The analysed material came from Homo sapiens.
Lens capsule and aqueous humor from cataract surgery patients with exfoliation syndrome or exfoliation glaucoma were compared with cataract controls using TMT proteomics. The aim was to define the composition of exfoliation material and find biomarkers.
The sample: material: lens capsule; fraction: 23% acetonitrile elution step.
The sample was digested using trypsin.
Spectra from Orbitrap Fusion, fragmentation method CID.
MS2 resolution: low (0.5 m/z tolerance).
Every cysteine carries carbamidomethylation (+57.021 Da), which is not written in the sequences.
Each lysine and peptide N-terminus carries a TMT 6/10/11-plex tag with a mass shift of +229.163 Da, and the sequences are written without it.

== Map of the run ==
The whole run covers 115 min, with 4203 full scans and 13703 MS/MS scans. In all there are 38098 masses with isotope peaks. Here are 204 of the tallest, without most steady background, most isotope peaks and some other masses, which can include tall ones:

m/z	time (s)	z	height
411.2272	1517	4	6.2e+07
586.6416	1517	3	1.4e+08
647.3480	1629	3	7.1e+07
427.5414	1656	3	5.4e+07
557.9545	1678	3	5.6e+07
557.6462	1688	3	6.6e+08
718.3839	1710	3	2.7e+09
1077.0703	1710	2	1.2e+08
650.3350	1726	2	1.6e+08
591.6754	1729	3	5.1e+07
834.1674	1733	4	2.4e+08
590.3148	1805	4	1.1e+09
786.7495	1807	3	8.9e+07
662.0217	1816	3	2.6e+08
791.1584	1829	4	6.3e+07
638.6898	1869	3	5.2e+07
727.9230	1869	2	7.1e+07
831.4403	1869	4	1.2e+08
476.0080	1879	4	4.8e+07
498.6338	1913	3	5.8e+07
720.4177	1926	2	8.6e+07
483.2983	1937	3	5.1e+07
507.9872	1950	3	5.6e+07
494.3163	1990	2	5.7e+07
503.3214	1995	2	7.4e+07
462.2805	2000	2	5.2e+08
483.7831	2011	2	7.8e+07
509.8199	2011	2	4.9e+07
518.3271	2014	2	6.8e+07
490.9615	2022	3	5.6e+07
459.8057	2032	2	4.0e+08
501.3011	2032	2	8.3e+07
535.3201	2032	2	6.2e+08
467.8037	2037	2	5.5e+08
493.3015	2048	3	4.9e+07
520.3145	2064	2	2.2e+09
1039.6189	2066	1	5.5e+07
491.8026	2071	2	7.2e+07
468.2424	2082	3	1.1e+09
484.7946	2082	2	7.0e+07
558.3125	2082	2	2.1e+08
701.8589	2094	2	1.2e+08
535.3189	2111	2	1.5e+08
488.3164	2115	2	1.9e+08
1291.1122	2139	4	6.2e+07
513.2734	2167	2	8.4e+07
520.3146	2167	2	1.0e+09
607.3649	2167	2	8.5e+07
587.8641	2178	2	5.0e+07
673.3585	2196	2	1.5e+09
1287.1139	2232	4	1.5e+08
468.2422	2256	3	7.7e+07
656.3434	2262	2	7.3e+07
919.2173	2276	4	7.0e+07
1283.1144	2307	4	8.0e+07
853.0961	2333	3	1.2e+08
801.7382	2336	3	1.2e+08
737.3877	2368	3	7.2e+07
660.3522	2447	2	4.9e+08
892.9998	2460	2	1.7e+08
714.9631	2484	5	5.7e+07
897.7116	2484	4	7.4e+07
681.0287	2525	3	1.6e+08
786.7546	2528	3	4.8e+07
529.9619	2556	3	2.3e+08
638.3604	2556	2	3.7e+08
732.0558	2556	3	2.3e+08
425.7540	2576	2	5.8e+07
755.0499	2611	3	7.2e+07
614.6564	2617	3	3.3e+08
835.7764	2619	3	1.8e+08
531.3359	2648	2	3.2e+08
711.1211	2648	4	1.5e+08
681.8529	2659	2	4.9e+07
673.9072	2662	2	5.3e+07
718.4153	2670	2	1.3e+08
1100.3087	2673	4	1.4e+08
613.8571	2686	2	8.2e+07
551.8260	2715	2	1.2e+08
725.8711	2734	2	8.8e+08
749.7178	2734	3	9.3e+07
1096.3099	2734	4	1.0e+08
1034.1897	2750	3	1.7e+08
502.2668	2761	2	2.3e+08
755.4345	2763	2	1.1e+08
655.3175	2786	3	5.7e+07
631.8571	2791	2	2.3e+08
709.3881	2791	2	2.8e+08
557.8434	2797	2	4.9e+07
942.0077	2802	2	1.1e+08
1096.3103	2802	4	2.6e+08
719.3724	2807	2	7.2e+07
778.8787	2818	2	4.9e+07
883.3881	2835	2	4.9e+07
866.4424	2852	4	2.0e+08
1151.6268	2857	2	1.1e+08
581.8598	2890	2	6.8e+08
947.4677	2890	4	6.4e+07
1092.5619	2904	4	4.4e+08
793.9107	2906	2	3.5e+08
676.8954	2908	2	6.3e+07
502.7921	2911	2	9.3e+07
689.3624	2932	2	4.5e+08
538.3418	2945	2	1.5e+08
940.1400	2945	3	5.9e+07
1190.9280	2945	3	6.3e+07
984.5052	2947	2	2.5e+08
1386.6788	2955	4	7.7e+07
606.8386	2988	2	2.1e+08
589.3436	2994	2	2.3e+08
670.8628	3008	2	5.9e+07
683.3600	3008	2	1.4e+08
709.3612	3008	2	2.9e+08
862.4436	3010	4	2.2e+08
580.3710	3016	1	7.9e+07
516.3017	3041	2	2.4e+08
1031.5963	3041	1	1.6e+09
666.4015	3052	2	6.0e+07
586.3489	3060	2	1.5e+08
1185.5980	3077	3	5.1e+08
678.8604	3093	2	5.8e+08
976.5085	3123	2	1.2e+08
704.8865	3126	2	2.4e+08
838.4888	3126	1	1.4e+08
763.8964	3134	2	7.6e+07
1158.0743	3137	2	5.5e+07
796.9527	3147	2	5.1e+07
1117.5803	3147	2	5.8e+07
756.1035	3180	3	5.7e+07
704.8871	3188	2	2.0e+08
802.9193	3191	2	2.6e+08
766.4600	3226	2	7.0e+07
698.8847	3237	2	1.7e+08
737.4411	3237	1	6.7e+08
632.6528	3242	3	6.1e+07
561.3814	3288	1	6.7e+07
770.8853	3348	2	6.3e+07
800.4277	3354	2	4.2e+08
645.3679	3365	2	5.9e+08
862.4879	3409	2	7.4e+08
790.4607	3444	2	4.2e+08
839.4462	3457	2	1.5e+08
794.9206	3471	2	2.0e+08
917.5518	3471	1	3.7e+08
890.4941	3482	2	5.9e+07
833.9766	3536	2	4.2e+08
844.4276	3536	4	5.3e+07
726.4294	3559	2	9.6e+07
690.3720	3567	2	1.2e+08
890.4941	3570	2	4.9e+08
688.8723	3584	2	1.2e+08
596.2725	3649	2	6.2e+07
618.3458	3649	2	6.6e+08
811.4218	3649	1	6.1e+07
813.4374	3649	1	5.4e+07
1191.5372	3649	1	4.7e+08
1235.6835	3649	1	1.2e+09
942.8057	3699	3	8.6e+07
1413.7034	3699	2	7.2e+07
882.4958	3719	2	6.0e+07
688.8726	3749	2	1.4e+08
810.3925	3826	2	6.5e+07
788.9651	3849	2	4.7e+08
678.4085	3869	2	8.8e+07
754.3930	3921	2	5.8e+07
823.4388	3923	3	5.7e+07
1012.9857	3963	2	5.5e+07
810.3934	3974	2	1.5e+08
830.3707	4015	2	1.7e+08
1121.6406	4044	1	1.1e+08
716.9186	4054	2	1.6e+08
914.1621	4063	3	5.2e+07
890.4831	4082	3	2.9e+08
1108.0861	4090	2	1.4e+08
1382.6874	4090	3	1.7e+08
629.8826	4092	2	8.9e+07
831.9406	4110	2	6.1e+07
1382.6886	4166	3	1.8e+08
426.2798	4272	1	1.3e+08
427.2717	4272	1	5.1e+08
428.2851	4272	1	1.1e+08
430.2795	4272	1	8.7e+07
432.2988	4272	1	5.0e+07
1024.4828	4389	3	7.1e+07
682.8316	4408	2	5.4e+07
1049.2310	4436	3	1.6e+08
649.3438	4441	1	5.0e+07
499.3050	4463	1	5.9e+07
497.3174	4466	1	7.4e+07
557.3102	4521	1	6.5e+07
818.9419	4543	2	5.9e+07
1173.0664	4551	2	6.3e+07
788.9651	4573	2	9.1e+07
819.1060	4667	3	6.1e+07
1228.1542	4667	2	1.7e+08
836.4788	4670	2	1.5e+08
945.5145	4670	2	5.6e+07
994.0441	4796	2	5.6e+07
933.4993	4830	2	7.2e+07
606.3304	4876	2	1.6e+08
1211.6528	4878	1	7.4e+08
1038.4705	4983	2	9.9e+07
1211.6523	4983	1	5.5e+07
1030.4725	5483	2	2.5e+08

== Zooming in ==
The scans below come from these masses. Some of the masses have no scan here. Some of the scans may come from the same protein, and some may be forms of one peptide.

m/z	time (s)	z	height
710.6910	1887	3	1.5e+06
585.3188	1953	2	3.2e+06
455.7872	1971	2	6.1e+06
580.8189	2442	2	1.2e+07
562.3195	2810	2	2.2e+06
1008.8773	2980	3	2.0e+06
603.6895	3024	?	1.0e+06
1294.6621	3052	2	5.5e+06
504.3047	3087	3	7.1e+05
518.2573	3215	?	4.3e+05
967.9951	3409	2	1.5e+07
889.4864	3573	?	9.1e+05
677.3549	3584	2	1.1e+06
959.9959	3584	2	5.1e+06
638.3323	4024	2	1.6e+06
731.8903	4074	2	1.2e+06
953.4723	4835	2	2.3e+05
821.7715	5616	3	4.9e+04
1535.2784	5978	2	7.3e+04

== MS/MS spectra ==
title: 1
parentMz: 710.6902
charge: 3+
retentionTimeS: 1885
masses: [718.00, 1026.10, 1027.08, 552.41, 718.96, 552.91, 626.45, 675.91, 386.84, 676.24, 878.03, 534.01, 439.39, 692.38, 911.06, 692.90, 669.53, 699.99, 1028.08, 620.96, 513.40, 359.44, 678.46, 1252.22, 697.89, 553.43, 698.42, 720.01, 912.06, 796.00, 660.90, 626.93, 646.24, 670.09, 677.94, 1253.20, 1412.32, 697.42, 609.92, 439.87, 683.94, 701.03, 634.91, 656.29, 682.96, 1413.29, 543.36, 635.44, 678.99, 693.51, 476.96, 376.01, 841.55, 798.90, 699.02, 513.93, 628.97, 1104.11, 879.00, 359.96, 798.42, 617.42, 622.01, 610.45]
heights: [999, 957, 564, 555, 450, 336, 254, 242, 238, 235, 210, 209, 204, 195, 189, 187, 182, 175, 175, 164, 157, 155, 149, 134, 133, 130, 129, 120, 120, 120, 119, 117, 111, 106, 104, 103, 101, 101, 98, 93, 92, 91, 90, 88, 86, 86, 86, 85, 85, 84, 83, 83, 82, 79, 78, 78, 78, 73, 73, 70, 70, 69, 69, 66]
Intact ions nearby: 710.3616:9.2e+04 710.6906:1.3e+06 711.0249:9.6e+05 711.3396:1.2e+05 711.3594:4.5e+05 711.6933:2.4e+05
Identified fragments: [(376.01, "y1"), (476.96, "y2"), (534.01, "y3"), (620.96, "y4"), (718.00, "y5"), (359.44, "y5^2"), (878.03, "y6"), (439.39, "y6^2"), (1104.11, "y8"), (552.41, "y8^2"), (609.92, "y9^2"), (682.96, "b4"), (796.00, "b5"), (911.06, "b6"), (1026.10, "b7"), (513.40, "b7^2"), (1252.22, "b9"), (626.45, "b9^2"), (1412.32, "b10"), (798.90, "b12^2"), (699.99, "y5-H2O"), (617.42, "b9-H2O^2"), (697.42, "b10-H2O^2"), (622.01, "y4 isotope"), (701.03, "y5-H2O isotope"), (718.96, "y5 isotope"), (879.00, "y6 isotope"), (912.06, "b6 isotope"), (1027.08, "b7 isotope"), (1253.20, "b9 isotope"), (1413.29, "b10 isotope")]
Interpretation: HSQTIDDPQ[+0.9840]CPSGTK
Chance of being right: 0.55
Other candidates: HSQ[+0.9840]TIDDPQCPSGTK (0.35)
The peaks do not settle the modification site.

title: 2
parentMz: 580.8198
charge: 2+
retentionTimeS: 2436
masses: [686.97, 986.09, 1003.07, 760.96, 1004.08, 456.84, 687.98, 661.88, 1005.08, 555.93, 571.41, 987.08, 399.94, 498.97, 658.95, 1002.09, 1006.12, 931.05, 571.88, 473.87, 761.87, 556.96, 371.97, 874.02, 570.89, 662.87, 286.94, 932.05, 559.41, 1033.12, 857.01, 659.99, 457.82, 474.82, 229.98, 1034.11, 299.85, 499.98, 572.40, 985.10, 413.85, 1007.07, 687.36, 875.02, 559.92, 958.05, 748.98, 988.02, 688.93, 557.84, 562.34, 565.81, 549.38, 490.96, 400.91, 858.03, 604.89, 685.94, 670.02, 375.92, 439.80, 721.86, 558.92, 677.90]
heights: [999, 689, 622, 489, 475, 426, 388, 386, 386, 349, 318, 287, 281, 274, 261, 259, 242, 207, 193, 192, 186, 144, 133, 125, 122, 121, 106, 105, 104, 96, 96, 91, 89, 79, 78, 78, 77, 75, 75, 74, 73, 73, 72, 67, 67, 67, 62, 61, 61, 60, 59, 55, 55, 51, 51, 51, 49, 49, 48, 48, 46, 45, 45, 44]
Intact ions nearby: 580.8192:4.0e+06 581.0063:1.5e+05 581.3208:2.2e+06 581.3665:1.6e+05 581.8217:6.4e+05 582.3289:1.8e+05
Identified fragments: [(473.87, "y4"), (604.89, "y5"), (661.88, "y6"), (760.96, "y7"), (874.02, "y8"), (286.94, "b1"), (399.94, "b2"), (498.97, "b3"), (555.93, "b4"), (686.97, "b5"), (986.09, "b8"), (456.84, "y4-NH3"), (371.97, "a2"), (857.01, "b7 or y8-NH3"), (571.41, "prec-H2O^2"), (400.91, "b2 isotope"), (457.82, "y4-NH3 isotope"), (474.82, "y4 isotope"), (499.98, "b3 isotope"), (556.96, "b4 isotope"), (662.87, "y6 isotope"), (761.87, "y7 isotope"), (875.02, "y8 isotope"), (987.08, "b8 isotope")]
Interpretation: GIVGMP[+15.9949]GQ[+0.9840]R
Chance of being right: 0.95
Other candidates: none found

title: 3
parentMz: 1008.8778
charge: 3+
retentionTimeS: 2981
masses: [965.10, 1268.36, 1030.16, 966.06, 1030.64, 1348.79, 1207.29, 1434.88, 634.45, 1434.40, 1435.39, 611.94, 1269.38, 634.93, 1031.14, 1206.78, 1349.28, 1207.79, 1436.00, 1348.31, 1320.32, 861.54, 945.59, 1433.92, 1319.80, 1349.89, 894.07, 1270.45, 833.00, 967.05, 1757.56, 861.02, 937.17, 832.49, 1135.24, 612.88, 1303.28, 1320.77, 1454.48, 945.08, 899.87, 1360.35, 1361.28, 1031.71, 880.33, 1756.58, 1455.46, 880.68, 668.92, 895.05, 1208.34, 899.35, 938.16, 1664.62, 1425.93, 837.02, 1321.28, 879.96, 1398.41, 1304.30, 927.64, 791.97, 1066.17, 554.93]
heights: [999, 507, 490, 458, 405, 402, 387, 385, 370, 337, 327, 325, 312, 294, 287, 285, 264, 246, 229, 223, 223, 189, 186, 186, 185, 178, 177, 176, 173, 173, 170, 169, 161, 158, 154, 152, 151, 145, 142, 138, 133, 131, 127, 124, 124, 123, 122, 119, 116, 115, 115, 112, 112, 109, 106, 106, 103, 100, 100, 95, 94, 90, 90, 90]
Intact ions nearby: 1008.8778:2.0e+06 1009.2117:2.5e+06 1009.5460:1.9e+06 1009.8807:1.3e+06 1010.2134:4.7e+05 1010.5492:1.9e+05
Identified fragments: [(554.93, "y5"), (611.94, "y6"), (1268.36, "y10"), (634.45, "y10^2"), (1454.48, "y12"), (1664.62, "y14"), (833.00, "y14^2"), (861.54, "y15^2"), (945.59, "y17^2"), (1030.16, "y19^2"), (1066.17, "y20^2"), (1320.32, "y26^2"), (880.33, "y26^3"), (1348.79, "y27^2"), (899.35, "y27^3"), (837.02, "b7"), (894.07, "b8"), (965.10, "b9"), (1135.24, "b11"), (1303.28, "b13"), (1360.35, "b14"), (1756.58, "b18"), (1207.29, "b22^2"), (1425.93, "b27^2"), (612.88, "y6 isotope"), (895.05, "b8 isotope"), (966.06, "b9 isotope"), (1269.38, "y10 isotope"), (1304.30, "b13 isotope"), (1361.28, "b14 isotope"), (1455.46, "y12 isotope")]
Interpretation: VGPP[+15.9949]GP[+15.9949]AGAP[+15.9949]GPAGPLGEP[+15.9949]GKEGPP[+15.9949]GLR
Chance of being right: 0.45
Other candidates: VGP[+15.9949]P[+15.9949]GPAGAP[+15.9949]GPAGPLGEP[+15.9949]GKEGPP[+15.9949]GLR (0.20); none of these (0.35)
The peaks do not settle the modification site.

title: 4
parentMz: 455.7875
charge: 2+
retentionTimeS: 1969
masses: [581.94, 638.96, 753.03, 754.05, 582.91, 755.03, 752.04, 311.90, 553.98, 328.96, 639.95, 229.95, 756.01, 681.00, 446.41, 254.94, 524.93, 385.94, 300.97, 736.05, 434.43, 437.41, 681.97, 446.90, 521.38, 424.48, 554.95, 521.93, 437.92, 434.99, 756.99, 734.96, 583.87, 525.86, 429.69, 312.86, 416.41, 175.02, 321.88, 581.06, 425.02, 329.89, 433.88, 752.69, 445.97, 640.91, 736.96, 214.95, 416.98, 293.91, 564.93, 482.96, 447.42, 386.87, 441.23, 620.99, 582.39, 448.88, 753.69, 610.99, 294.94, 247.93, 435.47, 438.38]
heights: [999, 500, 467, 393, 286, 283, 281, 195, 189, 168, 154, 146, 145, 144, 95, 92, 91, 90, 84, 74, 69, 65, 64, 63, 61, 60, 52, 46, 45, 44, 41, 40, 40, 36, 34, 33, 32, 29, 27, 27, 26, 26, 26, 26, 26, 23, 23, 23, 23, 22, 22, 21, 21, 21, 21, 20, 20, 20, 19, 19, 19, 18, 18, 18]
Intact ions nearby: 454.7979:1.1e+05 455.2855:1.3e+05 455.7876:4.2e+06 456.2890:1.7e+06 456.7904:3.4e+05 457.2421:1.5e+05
Identified fragments: [(524.93, "y5"), (581.94, "y6"), (385.94, "b2"), (482.96, "b3"), (638.96, "b5"), (736.05, "b6"), (311.90, "y3-NH3"), (620.99, "b5-H2O"), (300.97, "a1"), (328.96, "b1 or y3"), (446.41, "prec-H2O^2"), (386.87, "b2 isotope"), (525.86, "y5 isotope"), (639.95, "b5 isotope"), (736.96, "b6 isotope")]
Interpretation: VGPVGPR
Chance of being right: 0.90
Other candidates: none found

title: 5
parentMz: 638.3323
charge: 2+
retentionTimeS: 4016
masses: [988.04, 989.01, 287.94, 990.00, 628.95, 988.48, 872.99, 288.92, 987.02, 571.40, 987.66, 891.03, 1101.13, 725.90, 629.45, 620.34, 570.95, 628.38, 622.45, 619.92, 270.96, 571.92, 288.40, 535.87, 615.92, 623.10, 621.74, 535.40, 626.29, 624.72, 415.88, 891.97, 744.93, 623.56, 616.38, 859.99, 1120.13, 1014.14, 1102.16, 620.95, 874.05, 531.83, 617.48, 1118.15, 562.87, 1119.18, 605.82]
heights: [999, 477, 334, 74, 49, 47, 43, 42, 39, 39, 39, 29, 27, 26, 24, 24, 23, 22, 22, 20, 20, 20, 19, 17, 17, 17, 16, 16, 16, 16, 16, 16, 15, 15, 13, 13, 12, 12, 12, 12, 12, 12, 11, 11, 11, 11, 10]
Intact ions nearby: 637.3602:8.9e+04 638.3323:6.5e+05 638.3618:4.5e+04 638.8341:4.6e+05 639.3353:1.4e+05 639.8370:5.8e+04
Identified fragments: [(287.94, "y2"), (725.90, "b4"), (872.99, "b5"), (988.04, "b6"), (1101.13, "b7"), (628.95, "prec-H2O^2"), (874.05, "b5 isotope"), (1102.16, "b7 isotope")]
Interpretation: GEFYFDLR
Chance of being right: 0.95
Other candidates: none found

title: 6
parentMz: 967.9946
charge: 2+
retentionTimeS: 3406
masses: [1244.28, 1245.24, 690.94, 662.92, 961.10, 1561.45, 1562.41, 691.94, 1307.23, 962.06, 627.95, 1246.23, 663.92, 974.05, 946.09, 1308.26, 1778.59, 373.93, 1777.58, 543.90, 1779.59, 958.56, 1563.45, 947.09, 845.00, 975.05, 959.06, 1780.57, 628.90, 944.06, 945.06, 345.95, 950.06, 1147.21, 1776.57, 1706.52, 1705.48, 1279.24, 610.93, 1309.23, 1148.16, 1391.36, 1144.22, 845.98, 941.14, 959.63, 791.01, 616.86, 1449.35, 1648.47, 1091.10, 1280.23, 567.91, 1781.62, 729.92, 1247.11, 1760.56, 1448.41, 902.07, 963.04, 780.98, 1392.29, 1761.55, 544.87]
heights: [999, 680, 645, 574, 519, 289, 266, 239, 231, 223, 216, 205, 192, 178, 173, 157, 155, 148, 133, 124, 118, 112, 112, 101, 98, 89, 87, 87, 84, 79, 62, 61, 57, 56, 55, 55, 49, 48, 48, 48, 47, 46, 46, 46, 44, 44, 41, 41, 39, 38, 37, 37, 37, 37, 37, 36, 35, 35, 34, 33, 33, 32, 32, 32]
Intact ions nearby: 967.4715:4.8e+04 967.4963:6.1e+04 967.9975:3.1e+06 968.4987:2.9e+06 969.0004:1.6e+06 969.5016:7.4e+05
Identified fragments: [(627.95, "y6"), (791.01, "y7"), (961.10, "y9"), (1147.21, "y11"), (1244.28, "y12"), (1391.36, "y13"), (1448.41, "y14"), (1561.45, "y15"), (780.98, "y15^2"), (1648.47, "y16"), (373.93, "b2"), (543.90, "b4"), (690.94, "b5"), (845.00, "b7"), (974.05, "b8"), (1144.22, "b10"), (1307.23, "b11"), (1760.56, "b16"), (610.93, "y6-NH3"), (944.06, "y9-NH3"), (345.95, "a2"), (662.92, "a5"), (946.09, "a8"), (1279.24, "a11"), (1449.35, "a13"), (958.56, "prec-H2O^2"), (544.87, "b4 isotope"), (628.90, "y6 isotope"), (691.94, "b5 isotope"), (845.98, "b7 isotope"), (962.06, "y9 isotope"), (975.05, "b8 isotope"), (1148.16, "y11 isotope"), (1245.24, "y12 isotope"), (1308.26, "b11 isotope"), (1562.41, "y15 isotope"), (1761.55, "b16 isotope")]
Interpretation: GSP[+15.9949]GFPGEP[+15.9949]GYP[+15.9949]GLIGR
Chance of being right: 0.75
Other candidates: none of these (0.25)

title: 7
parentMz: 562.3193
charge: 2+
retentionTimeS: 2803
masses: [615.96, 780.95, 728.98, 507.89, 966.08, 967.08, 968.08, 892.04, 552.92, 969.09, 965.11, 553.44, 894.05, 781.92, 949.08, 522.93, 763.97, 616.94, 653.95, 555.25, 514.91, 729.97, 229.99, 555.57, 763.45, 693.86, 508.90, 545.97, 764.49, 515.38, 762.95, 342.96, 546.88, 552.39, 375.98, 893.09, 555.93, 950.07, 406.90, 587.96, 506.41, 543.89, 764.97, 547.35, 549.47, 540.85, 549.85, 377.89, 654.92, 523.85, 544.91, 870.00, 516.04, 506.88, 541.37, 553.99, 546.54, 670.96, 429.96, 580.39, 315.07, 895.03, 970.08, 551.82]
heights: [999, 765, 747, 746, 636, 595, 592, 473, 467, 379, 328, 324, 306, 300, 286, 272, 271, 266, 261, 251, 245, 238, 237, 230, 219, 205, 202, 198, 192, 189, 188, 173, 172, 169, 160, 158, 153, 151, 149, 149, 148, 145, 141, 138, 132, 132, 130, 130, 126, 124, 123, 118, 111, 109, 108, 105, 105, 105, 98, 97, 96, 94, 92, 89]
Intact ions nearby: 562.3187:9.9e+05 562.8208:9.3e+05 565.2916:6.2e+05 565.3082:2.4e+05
Identified fragments: [(507.89, "y4"), (693.86, "y6"), (780.95, "y7"), (342.96, "b1"), (429.96, "b2"), (615.96, "b4"), (728.98, "b5"), (892.04, "b6"), (949.08, "b7"), (552.92, "prec-H2O^2"), (508.90, "y4 isotope"), (616.94, "b4 isotope"), (729.97, "b5 isotope"), (781.92, "y7 isotope"), (893.09, "b6 isotope"), (950.07, "b7 isotope")]
Interpretation: LSGELYGR
Chance of being right: 0.95
Other candidates: none found

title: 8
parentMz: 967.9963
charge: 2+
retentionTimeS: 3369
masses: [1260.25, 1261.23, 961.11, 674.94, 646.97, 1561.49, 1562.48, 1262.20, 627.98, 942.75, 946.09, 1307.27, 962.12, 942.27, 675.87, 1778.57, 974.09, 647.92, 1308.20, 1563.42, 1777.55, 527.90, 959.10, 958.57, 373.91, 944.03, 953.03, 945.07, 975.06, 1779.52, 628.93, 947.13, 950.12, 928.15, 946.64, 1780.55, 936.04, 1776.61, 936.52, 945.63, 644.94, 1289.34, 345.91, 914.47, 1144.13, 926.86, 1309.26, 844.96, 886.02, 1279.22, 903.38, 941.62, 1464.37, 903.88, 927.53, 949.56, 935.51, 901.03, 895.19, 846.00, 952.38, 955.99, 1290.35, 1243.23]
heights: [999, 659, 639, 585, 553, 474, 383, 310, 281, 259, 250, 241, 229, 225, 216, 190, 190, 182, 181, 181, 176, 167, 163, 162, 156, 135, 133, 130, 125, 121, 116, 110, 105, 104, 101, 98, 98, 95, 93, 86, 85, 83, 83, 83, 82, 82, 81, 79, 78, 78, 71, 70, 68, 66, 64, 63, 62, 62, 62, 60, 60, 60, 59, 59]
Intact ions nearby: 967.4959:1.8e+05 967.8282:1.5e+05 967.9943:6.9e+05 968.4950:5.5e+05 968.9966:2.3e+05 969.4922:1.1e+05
Identified fragments: [(627.98, "y6"), (961.11, "y9"), (1260.25, "y12"), (1464.37, "y14"), (1561.49, "y15"), (373.91, "b2"), (527.90, "b4"), (674.94, "b5"), (844.96, "b7"), (974.09, "b8"), (1144.13, "b10"), (1307.27, "b11"), (1243.23, "y12-NH3"), (955.99, "b8-H2O"), (1289.34, "b11-H2O"), (345.91, "a2"), (646.97, "a5"), (946.09, "a8"), (1279.22, "a11"), (958.57, "prec-H2O^2"), (628.93, "y6 isotope"), (675.87, "b5 isotope"), (962.12, "y9 isotope"), (975.06, "b8 isotope"), (1261.23, "y12 isotope"), (1290.35, "b11-H2O isotope"), (1308.20, "b11 isotope"), (1562.48, "y15 isotope")]
Interpretation: GSPGFP[+15.9949]GEP[+15.9949]GYP[+15.9949]GLIGR
Chance of being right: 0.50
Other candidates: none of these (0.50)

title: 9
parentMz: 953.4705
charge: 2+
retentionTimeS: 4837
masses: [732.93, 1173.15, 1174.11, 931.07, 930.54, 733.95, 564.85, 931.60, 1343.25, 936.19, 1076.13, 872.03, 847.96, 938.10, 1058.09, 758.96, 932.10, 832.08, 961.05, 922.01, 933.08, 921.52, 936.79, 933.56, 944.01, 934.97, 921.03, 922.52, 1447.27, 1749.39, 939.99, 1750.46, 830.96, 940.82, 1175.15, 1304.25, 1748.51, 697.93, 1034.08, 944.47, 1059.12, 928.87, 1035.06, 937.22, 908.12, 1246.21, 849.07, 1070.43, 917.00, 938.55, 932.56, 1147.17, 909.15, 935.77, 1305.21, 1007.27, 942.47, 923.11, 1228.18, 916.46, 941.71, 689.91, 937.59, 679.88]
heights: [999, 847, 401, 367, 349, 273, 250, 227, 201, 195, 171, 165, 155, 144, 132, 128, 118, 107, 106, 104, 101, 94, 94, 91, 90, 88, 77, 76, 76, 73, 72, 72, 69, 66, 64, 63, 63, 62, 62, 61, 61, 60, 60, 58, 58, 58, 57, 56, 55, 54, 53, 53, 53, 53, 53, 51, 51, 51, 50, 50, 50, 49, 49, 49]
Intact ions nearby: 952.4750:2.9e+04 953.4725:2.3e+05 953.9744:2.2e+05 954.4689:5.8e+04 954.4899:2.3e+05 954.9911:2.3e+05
Identified fragments: nothing assigned
Interpretation: unidentified

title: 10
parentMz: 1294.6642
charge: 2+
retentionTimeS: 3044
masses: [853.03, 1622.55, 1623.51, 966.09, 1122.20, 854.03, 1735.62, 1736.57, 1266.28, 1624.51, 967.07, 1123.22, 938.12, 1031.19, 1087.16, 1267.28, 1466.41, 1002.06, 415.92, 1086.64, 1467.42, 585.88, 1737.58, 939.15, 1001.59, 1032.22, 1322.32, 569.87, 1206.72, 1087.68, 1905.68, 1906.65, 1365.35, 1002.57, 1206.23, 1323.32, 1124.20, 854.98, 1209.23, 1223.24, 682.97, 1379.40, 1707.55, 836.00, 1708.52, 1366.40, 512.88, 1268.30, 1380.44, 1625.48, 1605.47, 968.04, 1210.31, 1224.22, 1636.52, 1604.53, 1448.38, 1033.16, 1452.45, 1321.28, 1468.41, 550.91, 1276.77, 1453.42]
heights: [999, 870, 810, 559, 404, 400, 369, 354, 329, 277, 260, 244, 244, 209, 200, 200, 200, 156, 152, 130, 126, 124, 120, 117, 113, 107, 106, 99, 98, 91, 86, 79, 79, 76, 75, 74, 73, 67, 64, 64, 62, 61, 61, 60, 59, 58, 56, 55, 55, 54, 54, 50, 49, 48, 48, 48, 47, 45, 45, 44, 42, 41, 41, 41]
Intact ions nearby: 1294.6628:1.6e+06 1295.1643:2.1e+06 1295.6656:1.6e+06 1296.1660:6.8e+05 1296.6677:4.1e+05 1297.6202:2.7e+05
Identified fragments: [(512.88, "y5"), (569.87, "y6"), (1122.20, "y12"), (1209.23, "y13"), (1266.28, "y14"), (1365.35, "y15"), (1452.45, "y16"), (1622.55, "y18"), (1735.62, "y19"), (1002.06, "y22^2"), (1087.16, "y24^2"), (585.88, "b4"), (966.09, "b8"), (1223.24, "b11"), (1322.32, "b12"), (1379.40, "b13"), (1466.41, "b14"), (1636.52, "b16"), (1604.53, "y18-H2O"), (1605.47, "y18-NH3"), (1206.23, "b11-NH3"), (1448.38, "b14-H2O"), (938.12, "a8"), (1707.55, "a17"), (415.92, "y4 or b2"), (853.03, "b7 or y9"), (1905.68, "y21 or b19"), (967.07, "b8 isotope"), (1123.22, "y12 isotope"), (1210.31, "y13 isotope"), (1224.22, "b11 isotope"), (1267.28, "y14 isotope"), (1323.32, "b12 isotope"), (1366.40, "y15 isotope"), (1380.44, "b13 isotope"), (1453.42, "y16 isotope"), (1467.42, "b14 isotope"), (1623.51, "y18 isotope"), (1736.57, "y19 isotope")]
Interpretation: GEP[+15.9949]GPP[+15.9949]GLP[+15.9949]GSVGSP[+15.9949]GVP[+15.9949]GIGPP[+15.9949]GAR
Chance of being right: 0.60
Other candidates: GEP[+15.9949]GPP[+15.9949]GLP[+15.9949]GSVGSP[+15.9949]GVP[+15.9949]GIGP[+15.9949]PGAR (0.05); none of these (0.35)
The peaks do not settle the modification site.

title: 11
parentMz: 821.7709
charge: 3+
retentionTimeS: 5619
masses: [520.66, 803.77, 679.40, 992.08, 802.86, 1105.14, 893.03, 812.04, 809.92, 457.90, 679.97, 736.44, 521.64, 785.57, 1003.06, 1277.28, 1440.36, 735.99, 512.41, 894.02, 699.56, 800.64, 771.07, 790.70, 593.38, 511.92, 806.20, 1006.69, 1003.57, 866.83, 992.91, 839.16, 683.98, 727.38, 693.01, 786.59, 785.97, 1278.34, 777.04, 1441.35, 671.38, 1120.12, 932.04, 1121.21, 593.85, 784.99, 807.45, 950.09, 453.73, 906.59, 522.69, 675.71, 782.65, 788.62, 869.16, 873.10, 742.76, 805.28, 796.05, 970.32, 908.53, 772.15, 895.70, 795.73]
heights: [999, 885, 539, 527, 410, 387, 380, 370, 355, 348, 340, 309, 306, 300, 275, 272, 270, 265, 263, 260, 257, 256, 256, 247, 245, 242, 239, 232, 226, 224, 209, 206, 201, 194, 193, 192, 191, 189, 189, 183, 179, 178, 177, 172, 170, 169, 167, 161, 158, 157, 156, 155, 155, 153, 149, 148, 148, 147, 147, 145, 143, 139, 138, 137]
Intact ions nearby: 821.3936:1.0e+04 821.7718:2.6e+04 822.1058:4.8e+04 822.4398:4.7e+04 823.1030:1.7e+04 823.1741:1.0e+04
Identified fragments: [(693.01, "y5"), (893.03, "y7"), (992.08, "y8"), (1105.14, "y9"), (1277.28, "y11"), (1440.36, "y12"), (1003.06, "y17^2"), (457.90, "b2"), (683.98, "b4"), (771.07, "b5"), (511.92, "b7^2"), (679.40, "b10^2"), (736.44, "b11^2"), (785.57, "b12^2"), (950.09, "b15^2"), (1006.69, "b16^2"), (812.04, "b13-H2O^2"), (593.85, "y15^3 or b8^2"), (772.15, "b5 isotope"), (894.02, "y7 isotope"), (992.91, "y8 isotope"), (1278.34, "y11 isotope"), (1441.35, "y12 isotope")]
Interpretation: IN[+0.9840]LLSHDYGDIVAQ[+0.9840]ELLYR
Chance of being right: 0.95
Other candidates: none found

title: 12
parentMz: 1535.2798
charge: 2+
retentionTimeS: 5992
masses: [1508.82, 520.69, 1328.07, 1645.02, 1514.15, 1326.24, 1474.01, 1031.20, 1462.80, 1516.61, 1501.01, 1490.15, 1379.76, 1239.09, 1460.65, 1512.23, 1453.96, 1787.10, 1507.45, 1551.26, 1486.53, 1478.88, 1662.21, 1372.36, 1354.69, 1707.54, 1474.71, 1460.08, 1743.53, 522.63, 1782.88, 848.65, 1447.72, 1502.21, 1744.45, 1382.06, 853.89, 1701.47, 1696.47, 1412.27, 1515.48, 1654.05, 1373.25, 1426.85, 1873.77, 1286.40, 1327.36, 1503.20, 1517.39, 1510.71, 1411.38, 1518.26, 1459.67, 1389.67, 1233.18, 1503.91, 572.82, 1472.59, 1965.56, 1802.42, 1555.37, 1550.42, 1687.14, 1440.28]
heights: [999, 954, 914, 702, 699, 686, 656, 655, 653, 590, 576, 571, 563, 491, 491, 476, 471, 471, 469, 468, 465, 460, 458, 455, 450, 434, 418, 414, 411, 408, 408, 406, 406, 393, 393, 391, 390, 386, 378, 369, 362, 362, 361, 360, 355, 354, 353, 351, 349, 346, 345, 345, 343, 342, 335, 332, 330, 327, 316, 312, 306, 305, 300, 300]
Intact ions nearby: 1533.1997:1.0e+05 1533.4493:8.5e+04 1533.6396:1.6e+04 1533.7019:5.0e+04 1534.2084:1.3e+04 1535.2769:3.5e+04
Identified fragments: nothing assigned
Interpretation: not identified

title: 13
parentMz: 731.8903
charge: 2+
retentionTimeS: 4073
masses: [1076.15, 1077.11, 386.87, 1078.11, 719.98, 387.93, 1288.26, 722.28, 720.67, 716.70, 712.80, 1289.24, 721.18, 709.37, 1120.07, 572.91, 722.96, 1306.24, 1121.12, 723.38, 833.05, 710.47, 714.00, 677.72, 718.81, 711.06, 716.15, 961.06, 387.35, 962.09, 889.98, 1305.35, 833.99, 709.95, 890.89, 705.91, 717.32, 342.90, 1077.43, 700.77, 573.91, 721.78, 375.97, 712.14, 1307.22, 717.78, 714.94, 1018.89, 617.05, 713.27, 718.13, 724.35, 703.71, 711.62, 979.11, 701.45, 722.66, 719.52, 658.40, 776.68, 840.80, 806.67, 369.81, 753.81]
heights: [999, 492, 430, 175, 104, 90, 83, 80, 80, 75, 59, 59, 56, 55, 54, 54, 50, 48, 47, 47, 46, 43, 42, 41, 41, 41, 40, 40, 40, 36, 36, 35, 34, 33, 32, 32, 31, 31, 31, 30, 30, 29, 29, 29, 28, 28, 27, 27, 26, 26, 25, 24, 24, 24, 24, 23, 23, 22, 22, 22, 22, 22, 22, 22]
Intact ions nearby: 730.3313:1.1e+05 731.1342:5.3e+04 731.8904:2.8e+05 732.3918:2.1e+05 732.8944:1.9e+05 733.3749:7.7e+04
Identified fragments: [(386.87, "y3"), (889.98, "y7"), (1120.07, "y9"), (342.90, "b1"), (572.91, "b3"), (719.98, "b4"), (833.05, "b5"), (961.06, "b6"), (1076.15, "b7"), (1288.26, "b9"), (369.81, "y3-NH3"), (1077.11, "b7 isotope"), (1121.12, "y9 isotope"), (1289.24, "b9 isotope")]
Interpretation: LTEFLQDPDR
Chance of being right: 0.85
Other candidates: none of these (0.15)

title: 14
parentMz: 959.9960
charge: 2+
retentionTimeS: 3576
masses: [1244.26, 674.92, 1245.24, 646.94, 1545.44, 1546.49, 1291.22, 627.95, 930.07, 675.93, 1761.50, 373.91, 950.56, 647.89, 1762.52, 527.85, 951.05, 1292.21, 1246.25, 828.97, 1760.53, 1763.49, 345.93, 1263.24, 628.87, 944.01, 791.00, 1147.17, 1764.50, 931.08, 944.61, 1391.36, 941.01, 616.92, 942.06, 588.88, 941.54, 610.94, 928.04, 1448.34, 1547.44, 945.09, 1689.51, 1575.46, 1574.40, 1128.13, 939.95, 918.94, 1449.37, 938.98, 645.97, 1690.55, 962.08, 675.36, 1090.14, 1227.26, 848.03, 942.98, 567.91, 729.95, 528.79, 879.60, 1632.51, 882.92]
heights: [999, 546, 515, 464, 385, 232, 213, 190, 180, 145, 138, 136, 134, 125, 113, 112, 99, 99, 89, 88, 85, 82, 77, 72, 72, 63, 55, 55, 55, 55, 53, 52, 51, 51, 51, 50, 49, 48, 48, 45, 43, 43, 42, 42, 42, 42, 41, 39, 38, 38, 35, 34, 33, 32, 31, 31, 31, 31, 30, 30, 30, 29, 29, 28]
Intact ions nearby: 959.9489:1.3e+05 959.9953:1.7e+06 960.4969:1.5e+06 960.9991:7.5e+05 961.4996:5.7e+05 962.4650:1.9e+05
Identified fragments: [(627.95, "y6"), (791.00, "y7"), (848.03, "y8"), (1090.14, "y10"), (1147.17, "y11"), (1244.26, "y12"), (1391.36, "y13"), (1448.34, "y14"), (1545.44, "y15"), (1632.51, "y16"), (373.91, "b2"), (527.85, "b4"), (674.92, "b5"), (828.97, "b7"), (1128.13, "b10"), (1291.22, "b11"), (1574.40, "b14"), (610.94, "y6-NH3"), (944.01, "y9-NH3"), (1227.26, "y12-NH3"), (345.93, "a2"), (646.94, "a5"), (930.07, "a8"), (1263.24, "a11"), (950.56, "prec-H2O^2"), (528.79, "b4 isotope"), (628.87, "y6 isotope"), (1245.24, "y12 isotope"), (1292.21, "b11 isotope"), (1449.37, "y14 isotope"), (1546.49, "y15 isotope"), (1575.46, "b14 isotope")]
Interpretation: GSPGFPGEP[+15.9949]GYP[+15.9949]GLIGR
Chance of being right: 0.70
Other candidates: none of these (0.30)

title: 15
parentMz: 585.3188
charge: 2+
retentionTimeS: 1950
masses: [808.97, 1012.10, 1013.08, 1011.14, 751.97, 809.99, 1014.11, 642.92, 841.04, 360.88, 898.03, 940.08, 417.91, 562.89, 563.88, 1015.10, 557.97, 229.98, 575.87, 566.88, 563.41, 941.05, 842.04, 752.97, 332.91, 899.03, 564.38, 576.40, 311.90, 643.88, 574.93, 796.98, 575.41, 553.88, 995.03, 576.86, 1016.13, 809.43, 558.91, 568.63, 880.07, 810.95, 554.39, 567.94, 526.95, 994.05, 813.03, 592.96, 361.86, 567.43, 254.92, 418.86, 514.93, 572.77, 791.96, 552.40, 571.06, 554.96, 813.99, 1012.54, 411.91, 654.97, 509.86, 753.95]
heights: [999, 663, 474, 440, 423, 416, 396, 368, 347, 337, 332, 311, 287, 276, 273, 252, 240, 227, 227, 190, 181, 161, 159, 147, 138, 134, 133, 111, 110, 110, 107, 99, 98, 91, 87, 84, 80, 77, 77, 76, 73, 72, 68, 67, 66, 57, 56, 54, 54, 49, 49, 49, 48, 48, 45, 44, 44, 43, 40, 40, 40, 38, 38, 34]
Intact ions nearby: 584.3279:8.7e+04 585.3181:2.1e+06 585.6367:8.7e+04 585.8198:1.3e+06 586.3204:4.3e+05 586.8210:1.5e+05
Identified fragments: [(526.95, "y5"), (654.97, "y7"), (751.97, "y8"), (808.97, "y9"), (360.88, "b1"), (417.91, "b2"), (514.93, "b3"), (642.92, "b5"), (841.04, "b7"), (898.03, "b8"), (995.03, "b9"), (311.90, "y3-NH3"), (411.91, "y4-H2O"), (509.86, "y5-NH3"), (566.88, "y6-NH3"), (791.96, "y9-NH3"), (880.07, "b8-H2O"), (332.91, "a1"), (557.97, "a4"), (813.03, "a7"), (575.87, "prec-H2O^2"), (361.86, "b1 isotope"), (418.86, "b2 isotope"), (643.88, "b5 isotope"), (752.97, "y8 isotope"), (842.04, "b7 isotope"), (899.03, "b8 isotope")]
Interpretation: MGPAGPTGPR
Chance of being right: 0.98
Other candidates: none found

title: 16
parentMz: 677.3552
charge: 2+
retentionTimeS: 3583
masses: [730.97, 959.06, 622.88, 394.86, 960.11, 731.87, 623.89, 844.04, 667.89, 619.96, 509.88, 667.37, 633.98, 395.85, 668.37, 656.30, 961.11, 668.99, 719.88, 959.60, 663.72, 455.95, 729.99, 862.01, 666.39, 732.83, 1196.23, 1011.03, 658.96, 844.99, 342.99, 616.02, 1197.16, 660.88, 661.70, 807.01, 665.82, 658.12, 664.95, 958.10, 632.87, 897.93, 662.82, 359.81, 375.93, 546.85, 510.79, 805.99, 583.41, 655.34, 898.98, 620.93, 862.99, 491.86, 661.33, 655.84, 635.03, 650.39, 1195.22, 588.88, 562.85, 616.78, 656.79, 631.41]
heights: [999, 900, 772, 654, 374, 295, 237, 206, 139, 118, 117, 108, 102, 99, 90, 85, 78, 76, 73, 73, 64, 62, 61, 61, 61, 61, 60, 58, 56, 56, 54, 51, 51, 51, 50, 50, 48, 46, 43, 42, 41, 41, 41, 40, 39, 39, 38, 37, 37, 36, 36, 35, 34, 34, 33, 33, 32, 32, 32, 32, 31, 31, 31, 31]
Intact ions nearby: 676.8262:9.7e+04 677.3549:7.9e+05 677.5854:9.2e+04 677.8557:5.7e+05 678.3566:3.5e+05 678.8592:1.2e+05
Identified fragments: [(394.86, "y3"), (509.88, "y4"), (622.88, "y5"), (897.93, "y7"), (1011.03, "y8"), (342.99, "b1"), (455.95, "b2"), (616.02, "b3"), (730.97, "b4"), (844.04, "b5"), (959.06, "b6"), (491.86, "y4-H2O"), (667.89, "prec-H2O^2"), (395.85, "y3 isotope"), (510.79, "y4 isotope"), (623.89, "y5 isotope"), (731.87, "b4 isotope"), (844.99, "b5 isotope")]
Interpretation: LICDIDGYR
Chance of being right: 0.90
Other candidates: none found

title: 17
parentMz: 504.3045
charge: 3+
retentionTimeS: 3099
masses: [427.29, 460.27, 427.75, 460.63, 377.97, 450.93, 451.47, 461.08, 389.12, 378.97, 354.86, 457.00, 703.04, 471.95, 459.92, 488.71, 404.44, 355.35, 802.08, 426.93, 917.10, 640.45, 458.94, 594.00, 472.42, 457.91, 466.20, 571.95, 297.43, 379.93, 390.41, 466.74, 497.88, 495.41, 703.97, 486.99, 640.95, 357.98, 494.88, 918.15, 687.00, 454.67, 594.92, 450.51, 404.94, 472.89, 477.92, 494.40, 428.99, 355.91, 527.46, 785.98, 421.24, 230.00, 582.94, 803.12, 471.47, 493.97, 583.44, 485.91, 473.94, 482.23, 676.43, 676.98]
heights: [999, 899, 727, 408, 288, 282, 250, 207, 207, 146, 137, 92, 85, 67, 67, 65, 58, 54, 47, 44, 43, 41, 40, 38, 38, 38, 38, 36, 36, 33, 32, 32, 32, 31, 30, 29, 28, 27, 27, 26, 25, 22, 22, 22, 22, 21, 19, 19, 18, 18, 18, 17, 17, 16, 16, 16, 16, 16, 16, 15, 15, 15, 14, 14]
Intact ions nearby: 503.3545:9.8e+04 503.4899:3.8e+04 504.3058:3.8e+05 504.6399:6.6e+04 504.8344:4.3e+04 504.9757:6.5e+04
Identified fragments: [(703.04, "y4"), (802.08, "y5"), (917.10, "y6"), (458.94, "y6^2"), (357.98, "b2"), (457.00, "b3"), (594.00, "b4"), (354.86, "b5^2"), (404.44, "b6^2"), (389.12, "b7^3"), (427.29, "b8^3"), (460.27, "b9^3"), (457.91, "b3 isotope"), (703.97, "y4 isotope"), (803.12, "y5 isotope"), (918.15, "y6 isotope")]
Interpretation: GAVHDVKDVL
Chance of being right: 0.60
Other candidates: none of these (0.40)

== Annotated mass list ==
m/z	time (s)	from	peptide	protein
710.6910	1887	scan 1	HSQTIDDPQ[+0.9840]CPSGTK (site uncertain)	COL4A1
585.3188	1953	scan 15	MGPAGPTGPR	COL4A1
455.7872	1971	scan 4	VGPVGPR	COL5A2 (or a close relative)
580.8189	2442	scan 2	GIVGMP[+15.9949]GQ[+0.9840]R	COL5A2
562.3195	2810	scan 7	LSGELYGR	GAL3ST1
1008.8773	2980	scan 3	VGPP[+15.9949]GP[+15.9949]AGAP[+15.9949]GPAGPLGEP[+15.9949]GKEGPP[+15.9949]GLR (only a guess)	COL5A2, if the peptide is right
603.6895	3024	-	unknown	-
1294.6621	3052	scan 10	GEP[+15.9949]GPP[+15.9949]GLP[+15.9949]GSVGSP[+15.9949]GVP[+15.9949]GIGPP[+15.9949]GAR (uncertain)	COL4A1, if the peptide is right
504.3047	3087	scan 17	GAVHDVKDVL (uncertain)	DCD, a contaminant, if the peptide is right
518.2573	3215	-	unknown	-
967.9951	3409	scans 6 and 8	GSP[+15.9949]GFPGEP[+15.9949]GYP[+15.9949]GLIGR (uncertain)	COL4A1, if the peptide is right
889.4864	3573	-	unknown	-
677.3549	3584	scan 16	LICDIDGYR	COL4A1
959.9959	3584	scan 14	GSPGFPGEP[+15.9949]GYP[+15.9949]GLIGR (uncertain)	COL4A1, if the peptide is right
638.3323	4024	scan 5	GEFYFDLR	COL4A1
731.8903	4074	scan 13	LTEFLQDPDR	GAL3ST1
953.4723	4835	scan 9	unknown	-
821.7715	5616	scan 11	IN[+0.9840]LLSHDYGDIVAQ[+0.9840]ELLYR	MEST
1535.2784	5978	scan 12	unknown	-

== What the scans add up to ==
- Scans 1, 5, 15 and 16: 4 peptides of Collagen alpha-1(IV) chain (COL4A1, P02462). These scans cover residues 468-476, 531-538, 1410-1419 and 1451-1465 of its 1669 residues. Scans 6, 8, 10 and 14 may belong here too.
- Scans 2 and 4: 2 peptides of Collagen alpha-2(V) chain (COL5A2, P05997). These scans cover residues 215-221 and 993-1001 of its 1499 residues. 1 of the peptides could also come from a close relative. Scan 3 may belong here too.
- Scans 7 and 13: 2 peptides of Galactosylceramide sulfotransferase (GAL3ST1, Q99999). These scans cover residues 193-202 and 289-296 of its 423 residues.